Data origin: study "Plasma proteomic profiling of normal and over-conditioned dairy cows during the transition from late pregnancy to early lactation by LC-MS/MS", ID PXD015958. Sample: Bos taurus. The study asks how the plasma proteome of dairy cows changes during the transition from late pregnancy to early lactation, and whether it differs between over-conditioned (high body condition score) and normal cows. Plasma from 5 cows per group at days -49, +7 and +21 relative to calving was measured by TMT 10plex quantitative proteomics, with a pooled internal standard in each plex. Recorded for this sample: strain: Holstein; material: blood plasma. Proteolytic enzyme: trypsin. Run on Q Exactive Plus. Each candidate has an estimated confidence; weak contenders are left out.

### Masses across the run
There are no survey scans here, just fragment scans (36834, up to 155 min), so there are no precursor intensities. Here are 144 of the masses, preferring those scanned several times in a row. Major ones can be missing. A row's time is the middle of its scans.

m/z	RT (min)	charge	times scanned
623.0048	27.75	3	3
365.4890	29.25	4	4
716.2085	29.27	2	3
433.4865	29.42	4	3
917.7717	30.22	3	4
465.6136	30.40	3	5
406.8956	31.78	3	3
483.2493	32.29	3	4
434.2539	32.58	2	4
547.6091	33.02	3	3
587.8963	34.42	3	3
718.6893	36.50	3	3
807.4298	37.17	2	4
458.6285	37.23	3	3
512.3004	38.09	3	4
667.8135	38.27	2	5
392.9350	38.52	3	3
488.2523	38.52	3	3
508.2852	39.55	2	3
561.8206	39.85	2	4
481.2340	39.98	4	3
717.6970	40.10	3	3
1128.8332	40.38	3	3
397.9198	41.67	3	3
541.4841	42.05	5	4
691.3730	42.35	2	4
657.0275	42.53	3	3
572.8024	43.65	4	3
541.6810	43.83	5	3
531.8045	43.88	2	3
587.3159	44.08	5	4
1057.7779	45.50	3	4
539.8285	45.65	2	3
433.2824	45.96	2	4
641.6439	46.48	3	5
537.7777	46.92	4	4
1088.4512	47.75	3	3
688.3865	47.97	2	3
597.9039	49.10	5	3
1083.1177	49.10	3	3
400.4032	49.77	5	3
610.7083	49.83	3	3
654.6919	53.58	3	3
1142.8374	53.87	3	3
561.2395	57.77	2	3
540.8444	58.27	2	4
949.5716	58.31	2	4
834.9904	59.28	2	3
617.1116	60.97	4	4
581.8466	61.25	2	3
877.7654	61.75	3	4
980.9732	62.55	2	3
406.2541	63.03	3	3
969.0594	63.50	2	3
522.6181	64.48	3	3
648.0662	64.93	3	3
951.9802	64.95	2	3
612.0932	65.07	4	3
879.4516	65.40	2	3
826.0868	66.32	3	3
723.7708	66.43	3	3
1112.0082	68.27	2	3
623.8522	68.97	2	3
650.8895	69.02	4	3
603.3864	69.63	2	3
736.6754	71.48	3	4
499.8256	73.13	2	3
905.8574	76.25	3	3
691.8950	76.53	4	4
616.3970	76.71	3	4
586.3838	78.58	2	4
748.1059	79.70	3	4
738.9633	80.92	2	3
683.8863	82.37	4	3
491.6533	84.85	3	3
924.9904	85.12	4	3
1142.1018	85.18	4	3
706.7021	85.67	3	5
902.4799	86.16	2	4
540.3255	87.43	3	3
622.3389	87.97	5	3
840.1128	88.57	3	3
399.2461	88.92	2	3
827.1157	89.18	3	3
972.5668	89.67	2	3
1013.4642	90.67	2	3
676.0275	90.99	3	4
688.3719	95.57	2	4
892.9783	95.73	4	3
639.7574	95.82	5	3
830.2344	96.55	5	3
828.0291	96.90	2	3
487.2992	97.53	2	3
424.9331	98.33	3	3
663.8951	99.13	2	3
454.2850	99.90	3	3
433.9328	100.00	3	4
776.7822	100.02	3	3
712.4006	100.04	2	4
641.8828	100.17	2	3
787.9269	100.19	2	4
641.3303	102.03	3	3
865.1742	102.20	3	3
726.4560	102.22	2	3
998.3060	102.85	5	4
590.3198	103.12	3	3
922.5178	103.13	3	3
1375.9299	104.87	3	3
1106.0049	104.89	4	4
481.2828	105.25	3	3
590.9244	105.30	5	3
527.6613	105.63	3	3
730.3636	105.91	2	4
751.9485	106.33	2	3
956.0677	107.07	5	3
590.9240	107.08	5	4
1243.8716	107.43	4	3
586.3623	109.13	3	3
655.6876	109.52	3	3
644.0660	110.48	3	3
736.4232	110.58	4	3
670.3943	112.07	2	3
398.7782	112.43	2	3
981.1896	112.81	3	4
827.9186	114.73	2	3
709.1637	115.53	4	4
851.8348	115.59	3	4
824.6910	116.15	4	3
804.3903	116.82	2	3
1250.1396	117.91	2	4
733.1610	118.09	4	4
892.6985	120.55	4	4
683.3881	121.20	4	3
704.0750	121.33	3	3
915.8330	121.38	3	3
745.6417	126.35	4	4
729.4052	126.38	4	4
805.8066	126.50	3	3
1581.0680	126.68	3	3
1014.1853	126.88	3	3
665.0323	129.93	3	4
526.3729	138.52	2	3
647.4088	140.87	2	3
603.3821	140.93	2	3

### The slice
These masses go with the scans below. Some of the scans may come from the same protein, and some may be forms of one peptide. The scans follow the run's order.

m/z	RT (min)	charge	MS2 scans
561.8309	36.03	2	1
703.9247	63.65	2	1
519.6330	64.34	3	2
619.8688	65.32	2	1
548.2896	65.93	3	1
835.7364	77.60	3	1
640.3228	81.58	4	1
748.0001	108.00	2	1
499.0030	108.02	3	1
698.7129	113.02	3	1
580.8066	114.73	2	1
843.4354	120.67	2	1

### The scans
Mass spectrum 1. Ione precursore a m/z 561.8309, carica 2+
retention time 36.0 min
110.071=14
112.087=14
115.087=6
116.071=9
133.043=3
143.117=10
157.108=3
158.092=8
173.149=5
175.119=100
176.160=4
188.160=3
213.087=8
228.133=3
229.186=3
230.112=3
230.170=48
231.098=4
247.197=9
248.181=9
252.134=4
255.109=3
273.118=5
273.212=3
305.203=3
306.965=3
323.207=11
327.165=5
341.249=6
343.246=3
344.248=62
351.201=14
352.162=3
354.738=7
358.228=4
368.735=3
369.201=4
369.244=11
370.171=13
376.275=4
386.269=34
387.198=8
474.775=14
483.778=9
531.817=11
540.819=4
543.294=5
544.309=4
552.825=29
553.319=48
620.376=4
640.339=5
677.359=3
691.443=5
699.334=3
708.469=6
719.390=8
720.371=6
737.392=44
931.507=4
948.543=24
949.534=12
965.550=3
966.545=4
Match: [+229.1629]-RPPGVPDR
Certainty: almost certain
Protein: Ig-like domain-containing protein (A0A3Q1MBT3)
Fragment annotation:
110.071=14 [?]
112.087=14 [immonium R-NH3]
115.087=6 [?]
116.071=9 [?]
133.043=3 [?]
143.117=10 [?]
157.108=3 [y1-H2O]
158.092=8 [y1-NH3]
173.149=5 [?]
175.119=100 [y1]
176.160=4 [?]
188.160=3 [?]
213.087=8 [internal PD]
228.133=3 [?]
229.186=3 [?]
230.112=3 [?]
230.170=48 [intact tag]
231.098=4 [?]
247.197=9 [?]
248.181=9 [?]
252.134=4 [internal PPG]
255.109=3 [?]
273.118=5 [y2-NH3]
273.212=3 [?]
305.203=3 [?]
306.965=3 [?]
323.207=11 [?]
327.165=5 [?]
341.249=6 [?]
343.246=3 [?]
344.248=62 [?]
351.201=14 [internal PPGV]
352.162=3 [?]
354.738=7 [?]
358.228=4 [?]
368.735=3 [b5++]
369.201=4 [y7++]
369.244=11 [?]
370.171=13 [y3-NH3]
376.275=4 [?]
386.269=34 [b1]
387.198=8 [y3]
474.775=14 [b7++]
483.778=9 [?]
531.817=11 [?]
540.819=4 [?]
543.294=5 [?]
544.309=4 [?]
552.825=29 [precursor-H2O++]
553.319=48 [precursor-NH3++]
620.376=4 [b4-NH3]
640.339=5 [y6]
677.359=3 [?]
691.443=5 [?]
699.334=3 [?]
708.469=6 [?]
719.390=8 [?]
720.371=6 [y7-NH3]
737.392=44 [y7]
931.507=4 [?]
948.543=24 [b7]
949.534=12 [?]
965.550=3 [?]
966.545=4 [?]

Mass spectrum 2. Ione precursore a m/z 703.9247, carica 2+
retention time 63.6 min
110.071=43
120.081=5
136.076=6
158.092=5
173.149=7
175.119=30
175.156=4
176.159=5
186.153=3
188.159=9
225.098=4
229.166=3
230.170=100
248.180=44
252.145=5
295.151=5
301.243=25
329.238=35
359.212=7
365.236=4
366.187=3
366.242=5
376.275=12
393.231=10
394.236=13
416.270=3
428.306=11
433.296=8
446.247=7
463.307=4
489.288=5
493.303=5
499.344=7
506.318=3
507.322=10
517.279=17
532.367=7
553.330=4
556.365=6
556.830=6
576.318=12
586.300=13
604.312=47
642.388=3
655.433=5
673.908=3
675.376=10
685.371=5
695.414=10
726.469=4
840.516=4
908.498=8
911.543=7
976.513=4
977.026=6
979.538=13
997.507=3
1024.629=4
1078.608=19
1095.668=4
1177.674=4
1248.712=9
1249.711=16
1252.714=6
Match: [+229.1629]-VVAGVANALAHR
Certainty: almost certain
Protein: Hemoglobin subunit beta (HBB, P02070) (or a close relative)
Fragment annotation:
110.071=43 [immonium H]
120.081=5 [?]
136.076=6 [?]
158.092=5 [y1-NH3]
173.149=7 [?]
175.119=30 [y1]
175.156=4 [?]
176.159=5 [?]
186.153=3 [?]
188.159=9 [?]
225.098=4 [?]
229.166=3 [?]
230.170=100 [intact tag]
248.180=44 [?]
252.145=5 [?]
295.151=5 [y2-NH3]
301.243=25 [a1]
329.238=35 [b1]
359.212=7 [?]
365.236=4 [?]
366.187=3 [y3-NH3]
366.242=5 [?]
376.275=12 [?]
393.231=10 [?]
394.236=13 [?]
416.270=3 [?]
428.306=11 [b2]
433.296=8 [?]
446.247=7 [?]
463.307=4 [?]
489.288=5 [?]
493.303=5 [?]
499.344=7 [b3]
506.318=3 [?]
507.322=10 [?]
517.279=17 [?]
532.367=7 [?]
553.330=4 [?]
556.365=6 [b4]
556.830=6 [?]
576.318=12 [?]
586.300=13 [?]
604.312=47 [?]
642.388=3 [?]
655.433=5 [b5]
673.908=3 [?]
675.376=10 [?]
685.371=5 [?]
695.414=10 [precursor-NH3++]
726.469=4 [b6]
840.516=4 [b7]
908.498=8 [y9]
911.543=7 [b8]
976.513=4 [?]
977.026=6 [?]
979.538=13 [y10]
997.507=3 [?]
1024.629=4 [b9]
1078.608=19 [y11]
1095.668=4 [b10]
1177.674=4 [?]
1248.712=9 [?]
1249.711=16 [?]
1252.714=6 [?]

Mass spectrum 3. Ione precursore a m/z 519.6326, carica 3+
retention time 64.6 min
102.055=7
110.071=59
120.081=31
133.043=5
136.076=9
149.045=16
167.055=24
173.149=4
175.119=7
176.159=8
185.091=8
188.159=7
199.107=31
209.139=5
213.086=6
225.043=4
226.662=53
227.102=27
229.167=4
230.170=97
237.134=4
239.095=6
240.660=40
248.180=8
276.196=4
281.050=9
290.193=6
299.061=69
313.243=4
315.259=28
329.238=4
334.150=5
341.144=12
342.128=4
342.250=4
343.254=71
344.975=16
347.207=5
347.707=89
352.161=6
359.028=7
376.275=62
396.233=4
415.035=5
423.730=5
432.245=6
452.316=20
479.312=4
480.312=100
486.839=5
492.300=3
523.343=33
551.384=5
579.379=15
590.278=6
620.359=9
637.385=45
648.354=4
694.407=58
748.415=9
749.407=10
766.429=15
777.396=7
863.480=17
Match: [+229.1629]-LHVDPENFK[+229.1629]
Certainty: almost certain
Protein: Hemoglobin subunit beta (HBB, P02070) (or a close relative)
Fragment annotation:
102.055=7 [immonium E]
110.071=59 [immonium H]
120.081=31 [immonium F]
133.043=5 [?]
136.076=9 [?]
149.045=16 [?]
167.055=24 [?]
173.149=4 [?]
175.119=7 [?]
176.159=8 [?]
185.091=8 [internal DP-CO]
188.159=7 [?]
199.107=31 [internal PE-CO]
209.139=5 [internal HV-CO]
213.086=6 [internal DP]
225.043=4 [?]
226.662=53 [?]
227.102=27 [internal PE]
229.167=4 [?]
230.170=97 [intact tag]
237.134=4 [internal HV]
239.095=6 [?]
240.660=40 [b2++]
248.180=8 [?]
276.196=4 [?]
281.050=9 [?]
290.193=6 [b3++]
299.061=69 [?]
313.243=4 [?]
315.259=28 [a1]
329.238=4 [?]
334.150=5 [?]
341.144=12 [internal PEN]
342.128=4 [internal DPE]
342.250=4 [?]
343.254=71 [b1]
344.975=16 [?]
347.207=5 [?]
347.707=89 [b4++]
352.161=6 [internal HVD]
359.028=7 [?]
376.275=62 [y1]
396.233=4 [b5++]
415.035=5 [?]
423.730=5 [y5-NH3++]
432.245=6 [y5++]
452.316=20 [a2]
479.312=4 [?]
480.312=100 [b2]
486.839=5 [?]
492.300=3 [?]
523.343=33 [y2]
551.384=5 [a3]
579.379=15 [b3]
590.278=6 [?]
620.359=9 [y3-NH3]
637.385=45 [y3]
648.354=4 [?]
694.407=58 [b4]
748.415=9 [y4-H2O]
749.407=10 [y4-NH3]
766.429=15 [y4]
777.396=7 [?]
863.480=17 [y5]

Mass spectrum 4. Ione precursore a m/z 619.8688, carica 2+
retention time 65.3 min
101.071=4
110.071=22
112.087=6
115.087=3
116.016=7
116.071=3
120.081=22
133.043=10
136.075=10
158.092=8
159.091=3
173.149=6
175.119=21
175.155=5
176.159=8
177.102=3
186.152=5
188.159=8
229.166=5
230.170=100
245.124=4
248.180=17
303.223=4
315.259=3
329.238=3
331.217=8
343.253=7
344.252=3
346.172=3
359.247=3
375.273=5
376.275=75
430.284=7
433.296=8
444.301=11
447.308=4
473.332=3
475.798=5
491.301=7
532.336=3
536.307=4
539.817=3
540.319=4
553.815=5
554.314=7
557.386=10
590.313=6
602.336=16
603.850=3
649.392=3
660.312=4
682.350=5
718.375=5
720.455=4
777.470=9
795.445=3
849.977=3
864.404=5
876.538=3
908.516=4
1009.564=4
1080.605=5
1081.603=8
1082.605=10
Match: [+229.1629]-TLIYGVTSR
Certainty: more likely than not
Fragment annotation:
101.071=4 [?]
110.071=22 [?]
112.087=6 [immonium R-NH3]
115.087=3 [?]
116.016=7 [?]
116.071=3 [?]
120.081=22 [?]
133.043=10 [?]
136.075=10 [immonium Y]
158.092=8 [y1-NH3]
159.091=3 [?]
173.149=6 [?]
175.119=21 [y1]
175.155=5 [?]
176.159=8 [?]
177.102=3 [?]
186.152=5 [?]
188.159=8 [?]
229.166=5 [?]
230.170=100 [intact tag]
245.124=4 [y2-NH3]
248.180=17 [?]
303.223=4 [a1]
315.259=3 [?]
329.238=3 [?]
331.217=8 [b1]
343.253=7 [?]
344.252=3 [?]
346.172=3 [y3-NH3]
359.247=3 [?]
375.273=5 [?]
376.275=75 [?]
430.284=7 [?]
433.296=8 [?]
444.301=11 [b2]
447.308=4 [?]
473.332=3 [?]
475.798=5 [?]
491.301=7 [?]
532.336=3 [?]
536.307=4 [?]
539.817=3 [?]
540.319=4 [?]
553.815=5 [?]
554.314=7 [?]
557.386=10 [b3]
590.313=6 [?]
602.336=16 [?]
603.850=3 [?]
649.392=3 [?]
660.312=4 [?]
682.350=5 [y6]
718.375=5 [?]
720.455=4 [b4]
777.470=9 [b5]
795.445=3 [?]
849.977=3 [?]
864.404=5 [?]
876.538=3 [b6]
908.516=4 [y8]
1009.564=4 [?]
1080.605=5 [?]
1081.603=8 [?]
1082.605=10 [?]

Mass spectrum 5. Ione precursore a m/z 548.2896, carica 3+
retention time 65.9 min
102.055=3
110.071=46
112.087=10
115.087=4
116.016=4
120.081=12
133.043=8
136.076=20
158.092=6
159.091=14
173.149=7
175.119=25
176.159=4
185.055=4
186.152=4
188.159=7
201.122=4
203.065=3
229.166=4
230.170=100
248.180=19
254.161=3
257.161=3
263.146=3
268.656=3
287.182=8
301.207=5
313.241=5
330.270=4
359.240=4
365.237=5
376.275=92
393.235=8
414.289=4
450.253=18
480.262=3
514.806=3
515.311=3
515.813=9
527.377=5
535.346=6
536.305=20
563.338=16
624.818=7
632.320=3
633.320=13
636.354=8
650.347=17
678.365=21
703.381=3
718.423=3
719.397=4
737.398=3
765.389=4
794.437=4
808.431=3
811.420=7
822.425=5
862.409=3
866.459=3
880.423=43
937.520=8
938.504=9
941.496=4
Match: [+229.1629]-YGLDSDLNC[+57.0215]K[+229.1629]
Certainty: almost certain
Protein: Pigment epithelium-derived factor (SERPINF1, Q95121)
Fragment annotation:
102.055=3 [?]
110.071=46 [?]
112.087=10 [?]
115.087=4 [?]
116.016=4 [?]
120.081=12 [?]
133.043=8 [immonium C(cam)]
136.076=20 [immonium Y]
158.092=6 [?]
159.091=14 [?]
173.149=7 [?]
175.119=25 [?]
176.159=4 [?]
185.055=4 [internal DS-H2O]
186.152=4 [?]
188.159=7 [?]
201.122=4 [?]
203.065=3 [internal DS]
229.166=4 [?]
230.170=100 [intact tag]
248.180=19 [?]
254.161=3 [?]
257.161=3 [?]
263.146=3 [?]
268.656=3 [y2++]
287.182=8 [?]
301.207=5 [?]
313.241=5 [?]
330.270=4 [?]
359.240=4 [?]
365.237=5 [a1]
376.275=92 [y1]
393.235=8 [b1]
414.289=4 [?]
450.253=18 [b2]
480.262=3 [?]
514.806=3 [?]
515.311=3 [?]
515.813=9 [?]
527.377=5 [?]
535.346=6 [a3]
536.305=20 [y2]
563.338=16 [b3]
624.818=7 [?]
632.320=3 [?]
633.320=13 [y3-NH3]
636.354=8 [?]
650.347=17 [y3]
678.365=21 [b4]
703.381=3 [?]
718.423=3 [?]
719.397=4 [?]
737.398=3 [a5]
765.389=4 [b5]
794.437=4 [?]
808.431=3 [?]
811.420=7 [?]
822.425=5 [?]
862.409=3 [b6-H2O]
866.459=3 [?]
880.423=43 [b6]
937.520=8 [?]
938.504=9 [?]
941.496=4 [?]

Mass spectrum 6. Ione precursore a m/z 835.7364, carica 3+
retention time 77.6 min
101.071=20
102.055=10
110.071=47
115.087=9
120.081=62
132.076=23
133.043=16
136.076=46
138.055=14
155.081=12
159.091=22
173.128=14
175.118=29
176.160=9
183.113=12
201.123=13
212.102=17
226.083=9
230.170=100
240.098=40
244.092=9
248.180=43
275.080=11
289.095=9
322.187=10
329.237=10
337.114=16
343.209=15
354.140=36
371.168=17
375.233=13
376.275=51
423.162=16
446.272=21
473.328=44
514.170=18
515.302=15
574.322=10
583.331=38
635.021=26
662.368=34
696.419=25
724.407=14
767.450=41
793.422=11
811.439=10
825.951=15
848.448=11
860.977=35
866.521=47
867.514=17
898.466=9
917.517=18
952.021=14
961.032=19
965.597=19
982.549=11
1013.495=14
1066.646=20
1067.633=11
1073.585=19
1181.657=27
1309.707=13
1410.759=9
Match: [+229.1629]-VGFEWNEDGAGTN[+0.9840]SSPGVQPAR
Certainty: about even
Next best: [+229.1629]-VGFEWNEDGAGTNSSPGVQPAR as its M+1 isotope (less likely); [+229.1629]-VGFEWN[+0.9840]EDGAGTNSSPGVQPAR (less likely)
The 1 Da shift has two readings: isotope or deamidation.
Protein: Pigment epithelium-derived factor (SERPINF1, Q95121)
Fragment annotation for the first candidate:
101.071=20 [immonium Q]
102.055=10 [immonium E]
110.071=47 [?]
115.087=9 [?]
120.081=62 [immonium F]
132.076=23 [?]
133.043=16 [?]
136.076=46 [?]
138.055=14 [?]
155.081=12 [?]
159.091=22 [immonium W]
173.128=14 [?]
175.118=29 [y1]
176.160=9 [?]
183.113=12 [?]
201.123=13 [?]
212.102=17 [?]
226.083=9 [?]
230.170=100 [intact tag]
240.098=40 [?]
244.092=9 [?]
248.180=43 [?]
275.080=11 [?]
289.095=9 [?]
322.187=10 [?]
329.237=10 [b1]
337.114=16 [?]
343.209=15 [y3]
354.140=36 [?]
371.168=17 [?]
375.233=13 [?]
376.275=51 [?]
423.162=16 [?]
446.272=21 [?]
473.328=44 [?]
514.170=18 [?]
515.302=15 [?]
574.322=10 [?]
583.331=38 [?]
635.021=26 [?]
662.368=34 [b4]
696.419=25 [?]
724.407=14 [y7]
767.450=41 [?]
793.422=11 [y8-H2O]
811.439=10 [y8]
825.951=15 [?]
848.448=11 [b5]
860.977=35 [?]
866.521=47 [?]
867.514=17 [?]
898.466=9 [y9]
917.517=18 [?]
952.021=14 [?]
961.032=19 [?]
965.597=19 [?]
982.549=11 [?]
1013.495=14 [y10]
1066.646=20 [?]
1067.633=11 [?]
1073.585=19 [?]
1181.657=27 [?]
1309.707=13 [?]
1410.759=9 [?]

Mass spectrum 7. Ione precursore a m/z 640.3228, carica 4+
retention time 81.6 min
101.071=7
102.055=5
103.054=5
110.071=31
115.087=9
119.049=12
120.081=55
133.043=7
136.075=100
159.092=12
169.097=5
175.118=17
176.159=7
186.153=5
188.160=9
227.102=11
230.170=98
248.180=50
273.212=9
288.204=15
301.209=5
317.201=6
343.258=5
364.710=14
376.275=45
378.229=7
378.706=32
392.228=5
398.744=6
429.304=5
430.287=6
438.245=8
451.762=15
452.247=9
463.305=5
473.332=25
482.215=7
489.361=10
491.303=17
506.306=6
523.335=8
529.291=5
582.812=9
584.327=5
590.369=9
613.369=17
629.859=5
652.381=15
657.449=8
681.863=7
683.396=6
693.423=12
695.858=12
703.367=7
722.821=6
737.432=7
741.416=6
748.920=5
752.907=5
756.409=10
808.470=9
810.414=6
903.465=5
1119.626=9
Match: unassigned

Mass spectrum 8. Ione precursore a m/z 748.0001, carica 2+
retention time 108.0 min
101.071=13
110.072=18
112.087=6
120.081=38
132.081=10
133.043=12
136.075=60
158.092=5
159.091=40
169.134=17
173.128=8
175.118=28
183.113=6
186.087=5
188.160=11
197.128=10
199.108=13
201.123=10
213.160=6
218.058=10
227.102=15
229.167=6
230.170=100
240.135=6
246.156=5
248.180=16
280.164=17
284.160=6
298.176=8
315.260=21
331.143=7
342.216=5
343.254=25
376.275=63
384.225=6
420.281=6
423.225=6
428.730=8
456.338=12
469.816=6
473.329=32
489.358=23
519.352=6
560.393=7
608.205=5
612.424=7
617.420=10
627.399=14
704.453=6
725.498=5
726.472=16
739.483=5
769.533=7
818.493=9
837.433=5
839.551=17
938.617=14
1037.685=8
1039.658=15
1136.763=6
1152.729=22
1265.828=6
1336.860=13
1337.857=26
Match: [+229.1629]-LLGNVLVVVLAR
Certainty: almost certain
Protein: Hemoglobin subunit beta (HBB, P02070) (or a close relative)
Fragment annotation:
101.071=13 [?]
110.072=18 [?]
112.087=6 [immonium R-NH3]
120.081=38 [?]
132.081=10 [?]
133.043=12 [?]
136.075=60 [?]
158.092=5 [y1-NH3]
159.091=40 [?]
169.134=17 [?]
173.128=8 [?]
175.118=28 [y1]
183.113=6 [?]
186.087=5 [?]
188.160=11 [?]
197.128=10 [?]
199.108=13 [?]
201.123=10 [?]
213.160=6 [?]
218.058=10 [?]
227.102=15 [?]
229.167=6 [?]
230.170=100 [intact tag]
240.135=6 [?]
246.156=5 [y2]
248.180=16 [?]
280.164=17 [?]
284.160=6 [?]
298.176=8 [?]
315.260=21 [a1]
331.143=7 [?]
342.216=5 [y3-NH3]
343.254=25 [b1]
376.275=63 [?]
384.225=6 [internal LGNV]
420.281=6 [?]
423.225=6 [?]
428.730=8 [?]
456.338=12 [b2]
469.816=6 [?]
473.329=32 [?]
489.358=23 [?]
519.352=6 [?]
560.393=7 [?]
608.205=5 [?]
612.424=7 [?]
617.420=10 [?]
627.399=14 [b4]
704.453=6 [?]
725.498=5 [?]
726.472=16 [b5]
739.483=5 [precursor-NH3++]
769.533=7 [y7]
818.493=9 [?]
837.433=5 [?]
839.551=17 [b6]
938.617=14 [b7]
1037.685=8 [b8]
1039.658=15 [y10]
1136.763=6 [b9]
1152.729=22 [y11]
1265.828=6 [?]
1336.860=13 [?]
1337.857=26 [?]

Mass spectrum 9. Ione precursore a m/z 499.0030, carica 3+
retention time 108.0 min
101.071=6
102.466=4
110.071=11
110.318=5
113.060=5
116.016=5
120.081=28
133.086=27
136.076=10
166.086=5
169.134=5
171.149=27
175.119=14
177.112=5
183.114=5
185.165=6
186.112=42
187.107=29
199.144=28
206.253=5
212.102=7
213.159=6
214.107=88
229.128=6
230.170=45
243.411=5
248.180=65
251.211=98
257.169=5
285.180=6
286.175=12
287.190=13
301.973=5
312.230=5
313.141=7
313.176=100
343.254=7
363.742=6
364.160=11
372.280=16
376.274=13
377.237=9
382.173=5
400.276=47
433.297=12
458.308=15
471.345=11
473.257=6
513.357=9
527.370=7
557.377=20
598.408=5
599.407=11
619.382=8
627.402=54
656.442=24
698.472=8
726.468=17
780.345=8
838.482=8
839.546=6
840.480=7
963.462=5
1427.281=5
The same neutral mass as scan 8, at another charge and at about the same time. The peaks in common include scan 8's b1, b4, b5, b6 and y1.
Match: [+229.1629]-LLGNVLVVVLAR
Certainty: almost certain
Protein: Hemoglobin subunit beta (HBB, P02070) (or a close relative)
Fragment annotation:
101.071=6 [?]
102.466=4 [?]
110.071=11 [?]
110.318=5 [?]
113.060=5 [?]
116.016=5 [?]
120.081=28 [?]
133.086=27 [?]
136.076=10 [?]
166.086=5 [?]
169.134=5 [?]
171.149=27 [?]
175.119=14 [y1]
177.112=5 [?]
183.114=5 [?]
185.165=6 [?]
186.112=42 [?]
187.107=29 [?]
199.144=28 [?]
206.253=5 [?]
212.102=7 [?]
213.159=6 [?]
214.107=88 [?]
229.128=6 [y2-NH3]
230.170=45 [intact tag]
243.411=5 [?]
248.180=65 [?]
251.211=98 [?]
257.169=5 [?]
285.180=6 [?]
286.175=12 [?]
287.190=13 [?]
301.973=5 [?]
312.230=5 [?]
313.141=7 [?]
313.176=100 [?]
343.254=7 [b1]
363.742=6 [?]
364.160=11 [?]
372.280=16 [?]
376.274=13 [?]
377.237=9 [?]
382.173=5 [?]
400.276=47 [?]
433.297=12 [?]
458.308=15 [y4]
471.345=11 [?]
473.257=6 [?]
513.357=9 [b3]
527.370=7 [?]
557.377=20 [y5]
598.408=5 [?]
599.407=11 [a4]
619.382=8 [?]
627.402=54 [b4]
656.442=24 [y6]
698.472=8 [a5]
726.468=17 [b5]
780.345=8 [?]
838.482=8 [?]
839.546=6 [b6]
840.480=7 [?]
963.462=5 [?]
1427.281=5 [?]

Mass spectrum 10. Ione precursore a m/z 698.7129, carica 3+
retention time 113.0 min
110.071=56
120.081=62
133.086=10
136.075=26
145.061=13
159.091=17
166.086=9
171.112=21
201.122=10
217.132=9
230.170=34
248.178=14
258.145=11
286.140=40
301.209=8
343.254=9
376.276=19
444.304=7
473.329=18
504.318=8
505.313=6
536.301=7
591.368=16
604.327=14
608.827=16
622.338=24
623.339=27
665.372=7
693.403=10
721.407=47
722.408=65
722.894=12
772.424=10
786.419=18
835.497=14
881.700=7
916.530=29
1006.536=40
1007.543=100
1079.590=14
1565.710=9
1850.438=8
Match: [+229.1629]-LTFPLDYHLNQPFIF
Certainty: almost certain
Protein: Pigment epithelium-derived factor (SERPINF1, Q95121)
Fragment annotation:
110.071=56 [immonium H]
120.081=62 [immonium F]
133.086=10 [?]
136.075=26 [immonium Y]
145.061=13 [?]
159.091=17 [?]
166.086=9 [y1]
171.112=21 [?]
201.122=10 [?]
217.132=9 [?]
230.170=34 [intact tag]
248.178=14 [?]
258.145=11 [?]
286.140=40 [?]
301.209=8 [?]
343.254=9 [b1]
376.276=19 [?]
444.304=7 [b2]
473.329=18 [?]
504.318=8 [?]
505.313=6 [?]
536.301=7 [?]
591.368=16 [b3]
604.327=14 [?]
608.827=16 [b8++]
622.338=24 [?]
623.339=27 [?]
665.372=7 [b9++]
693.403=10 [?]
721.407=47 [?]
722.408=65 [?]
722.894=12 [?]
772.424=10 [?]
786.419=18 [b11++]
835.497=14 [?]
881.700=7 [?]
916.530=29 [b6]
1006.536=40 [?]
1007.543=100 [?]
1079.590=14 [b7]
1565.710=9 [?]
1850.438=8 [?]

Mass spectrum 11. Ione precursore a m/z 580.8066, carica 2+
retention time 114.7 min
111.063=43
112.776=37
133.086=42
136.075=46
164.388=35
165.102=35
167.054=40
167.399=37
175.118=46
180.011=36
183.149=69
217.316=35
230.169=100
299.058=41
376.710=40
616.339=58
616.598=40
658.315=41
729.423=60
Match: no peptide assigned

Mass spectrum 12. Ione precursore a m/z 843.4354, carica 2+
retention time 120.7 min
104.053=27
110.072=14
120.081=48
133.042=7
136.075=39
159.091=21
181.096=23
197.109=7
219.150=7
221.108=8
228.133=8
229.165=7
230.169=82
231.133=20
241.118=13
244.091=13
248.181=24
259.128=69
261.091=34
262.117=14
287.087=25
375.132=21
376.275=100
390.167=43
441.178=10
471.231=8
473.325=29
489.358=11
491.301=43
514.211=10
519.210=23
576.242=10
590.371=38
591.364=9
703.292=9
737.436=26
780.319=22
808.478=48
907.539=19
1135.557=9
Match: [+229.1629]-RGFC[+57.0215]WC[+57.0215]VDK[+229.1629]
Certainty: less likely
Protein: Insulin-like growth factor-binding protein 3 (IGFBP3, P20959), if the peptide is right
Fragment annotation:
104.053=27 [?]
110.072=14 [?]
120.081=48 [immonium F]
133.042=7 [immonium C(cam)]
136.075=39 [?]
159.091=21 [immonium W]
181.096=23 [?]
197.109=7 [?]
219.150=7 [?]
221.108=8 [?]
228.133=8 [?]
229.165=7 [?]
230.169=82 [intact tag]
231.133=20 [?]
241.118=13 [?]
244.091=13 [?]
248.181=24 [?]
259.128=69 [?]
261.091=34 [?]
262.117=14 [?]
287.087=25 [?]
375.132=21 [internal C[+57.0215]VD]
376.275=100 [y1]
390.167=43 [?]
441.178=10 [?]
471.231=8 [?]
473.325=29 [?]
489.358=11 [?]
491.301=43 [y2]
514.211=10 [?]
519.210=23 [?]
576.242=10 [?]
590.371=38 [b3]
591.364=9 [?]
703.292=9 [?]
737.436=26 [?]
780.319=22 [?]
808.478=48 [?]
907.539=19 [?]
1135.557=9 [?]

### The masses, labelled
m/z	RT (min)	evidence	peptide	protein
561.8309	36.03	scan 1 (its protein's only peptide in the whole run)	[+229.1629]-RPPGVPDR	Ig-like domain-containing protein (A0A3Q1MBT3) (rests on one peptide)
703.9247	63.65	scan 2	[+229.1629]-VVAGVANALAHR	HBB (or a close relative)
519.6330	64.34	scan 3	[+229.1629]-LHVDPENFK[+229.1629]	HBB (or a close relative)
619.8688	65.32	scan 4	[+229.1629]-TLIYGVTSR (uncertain)	-
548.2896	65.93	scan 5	[+229.1629]-YGLDSDLNC[+57.0215]K[+229.1629]	SERPINF1
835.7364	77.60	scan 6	[+229.1629]-VGFEWNEDGAGTN[+0.9840]SSPGVQPAR (uncertain)	SERPINF1
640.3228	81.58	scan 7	unlabelled	-
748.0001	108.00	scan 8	[+229.1629]-LLGNVLVVVLAR	HBB (or a close relative)
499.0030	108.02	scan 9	[+229.1629]-LLGNVLVVVLAR	HBB (or a close relative)
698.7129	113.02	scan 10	[+229.1629]-LTFPLDYHLNQPFIF	SERPINF1
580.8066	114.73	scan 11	unlabelled	-
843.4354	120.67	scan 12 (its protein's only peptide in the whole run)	[+229.1629]-RGFC[+57.0215]WC[+57.0215]VDK[+229.1629] (only a guess)	IGFBP3, if the peptide is right (rests on one peptide)

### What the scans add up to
- Scans 2, 3, 8 and 9: 3 peptides of Hemoglobin subunit beta (HBB, P02070). These scans cover residues 95-115 and 132-143 of its 145 residues. 1 of the peptides could also come from a close relative.
- Scans 5, 6 and 10: 3 peptides of Pigment epithelium-derived factor (SERPINF1, Q95121). These scans cover residues 251-260 and 358-394 of its 416 residues.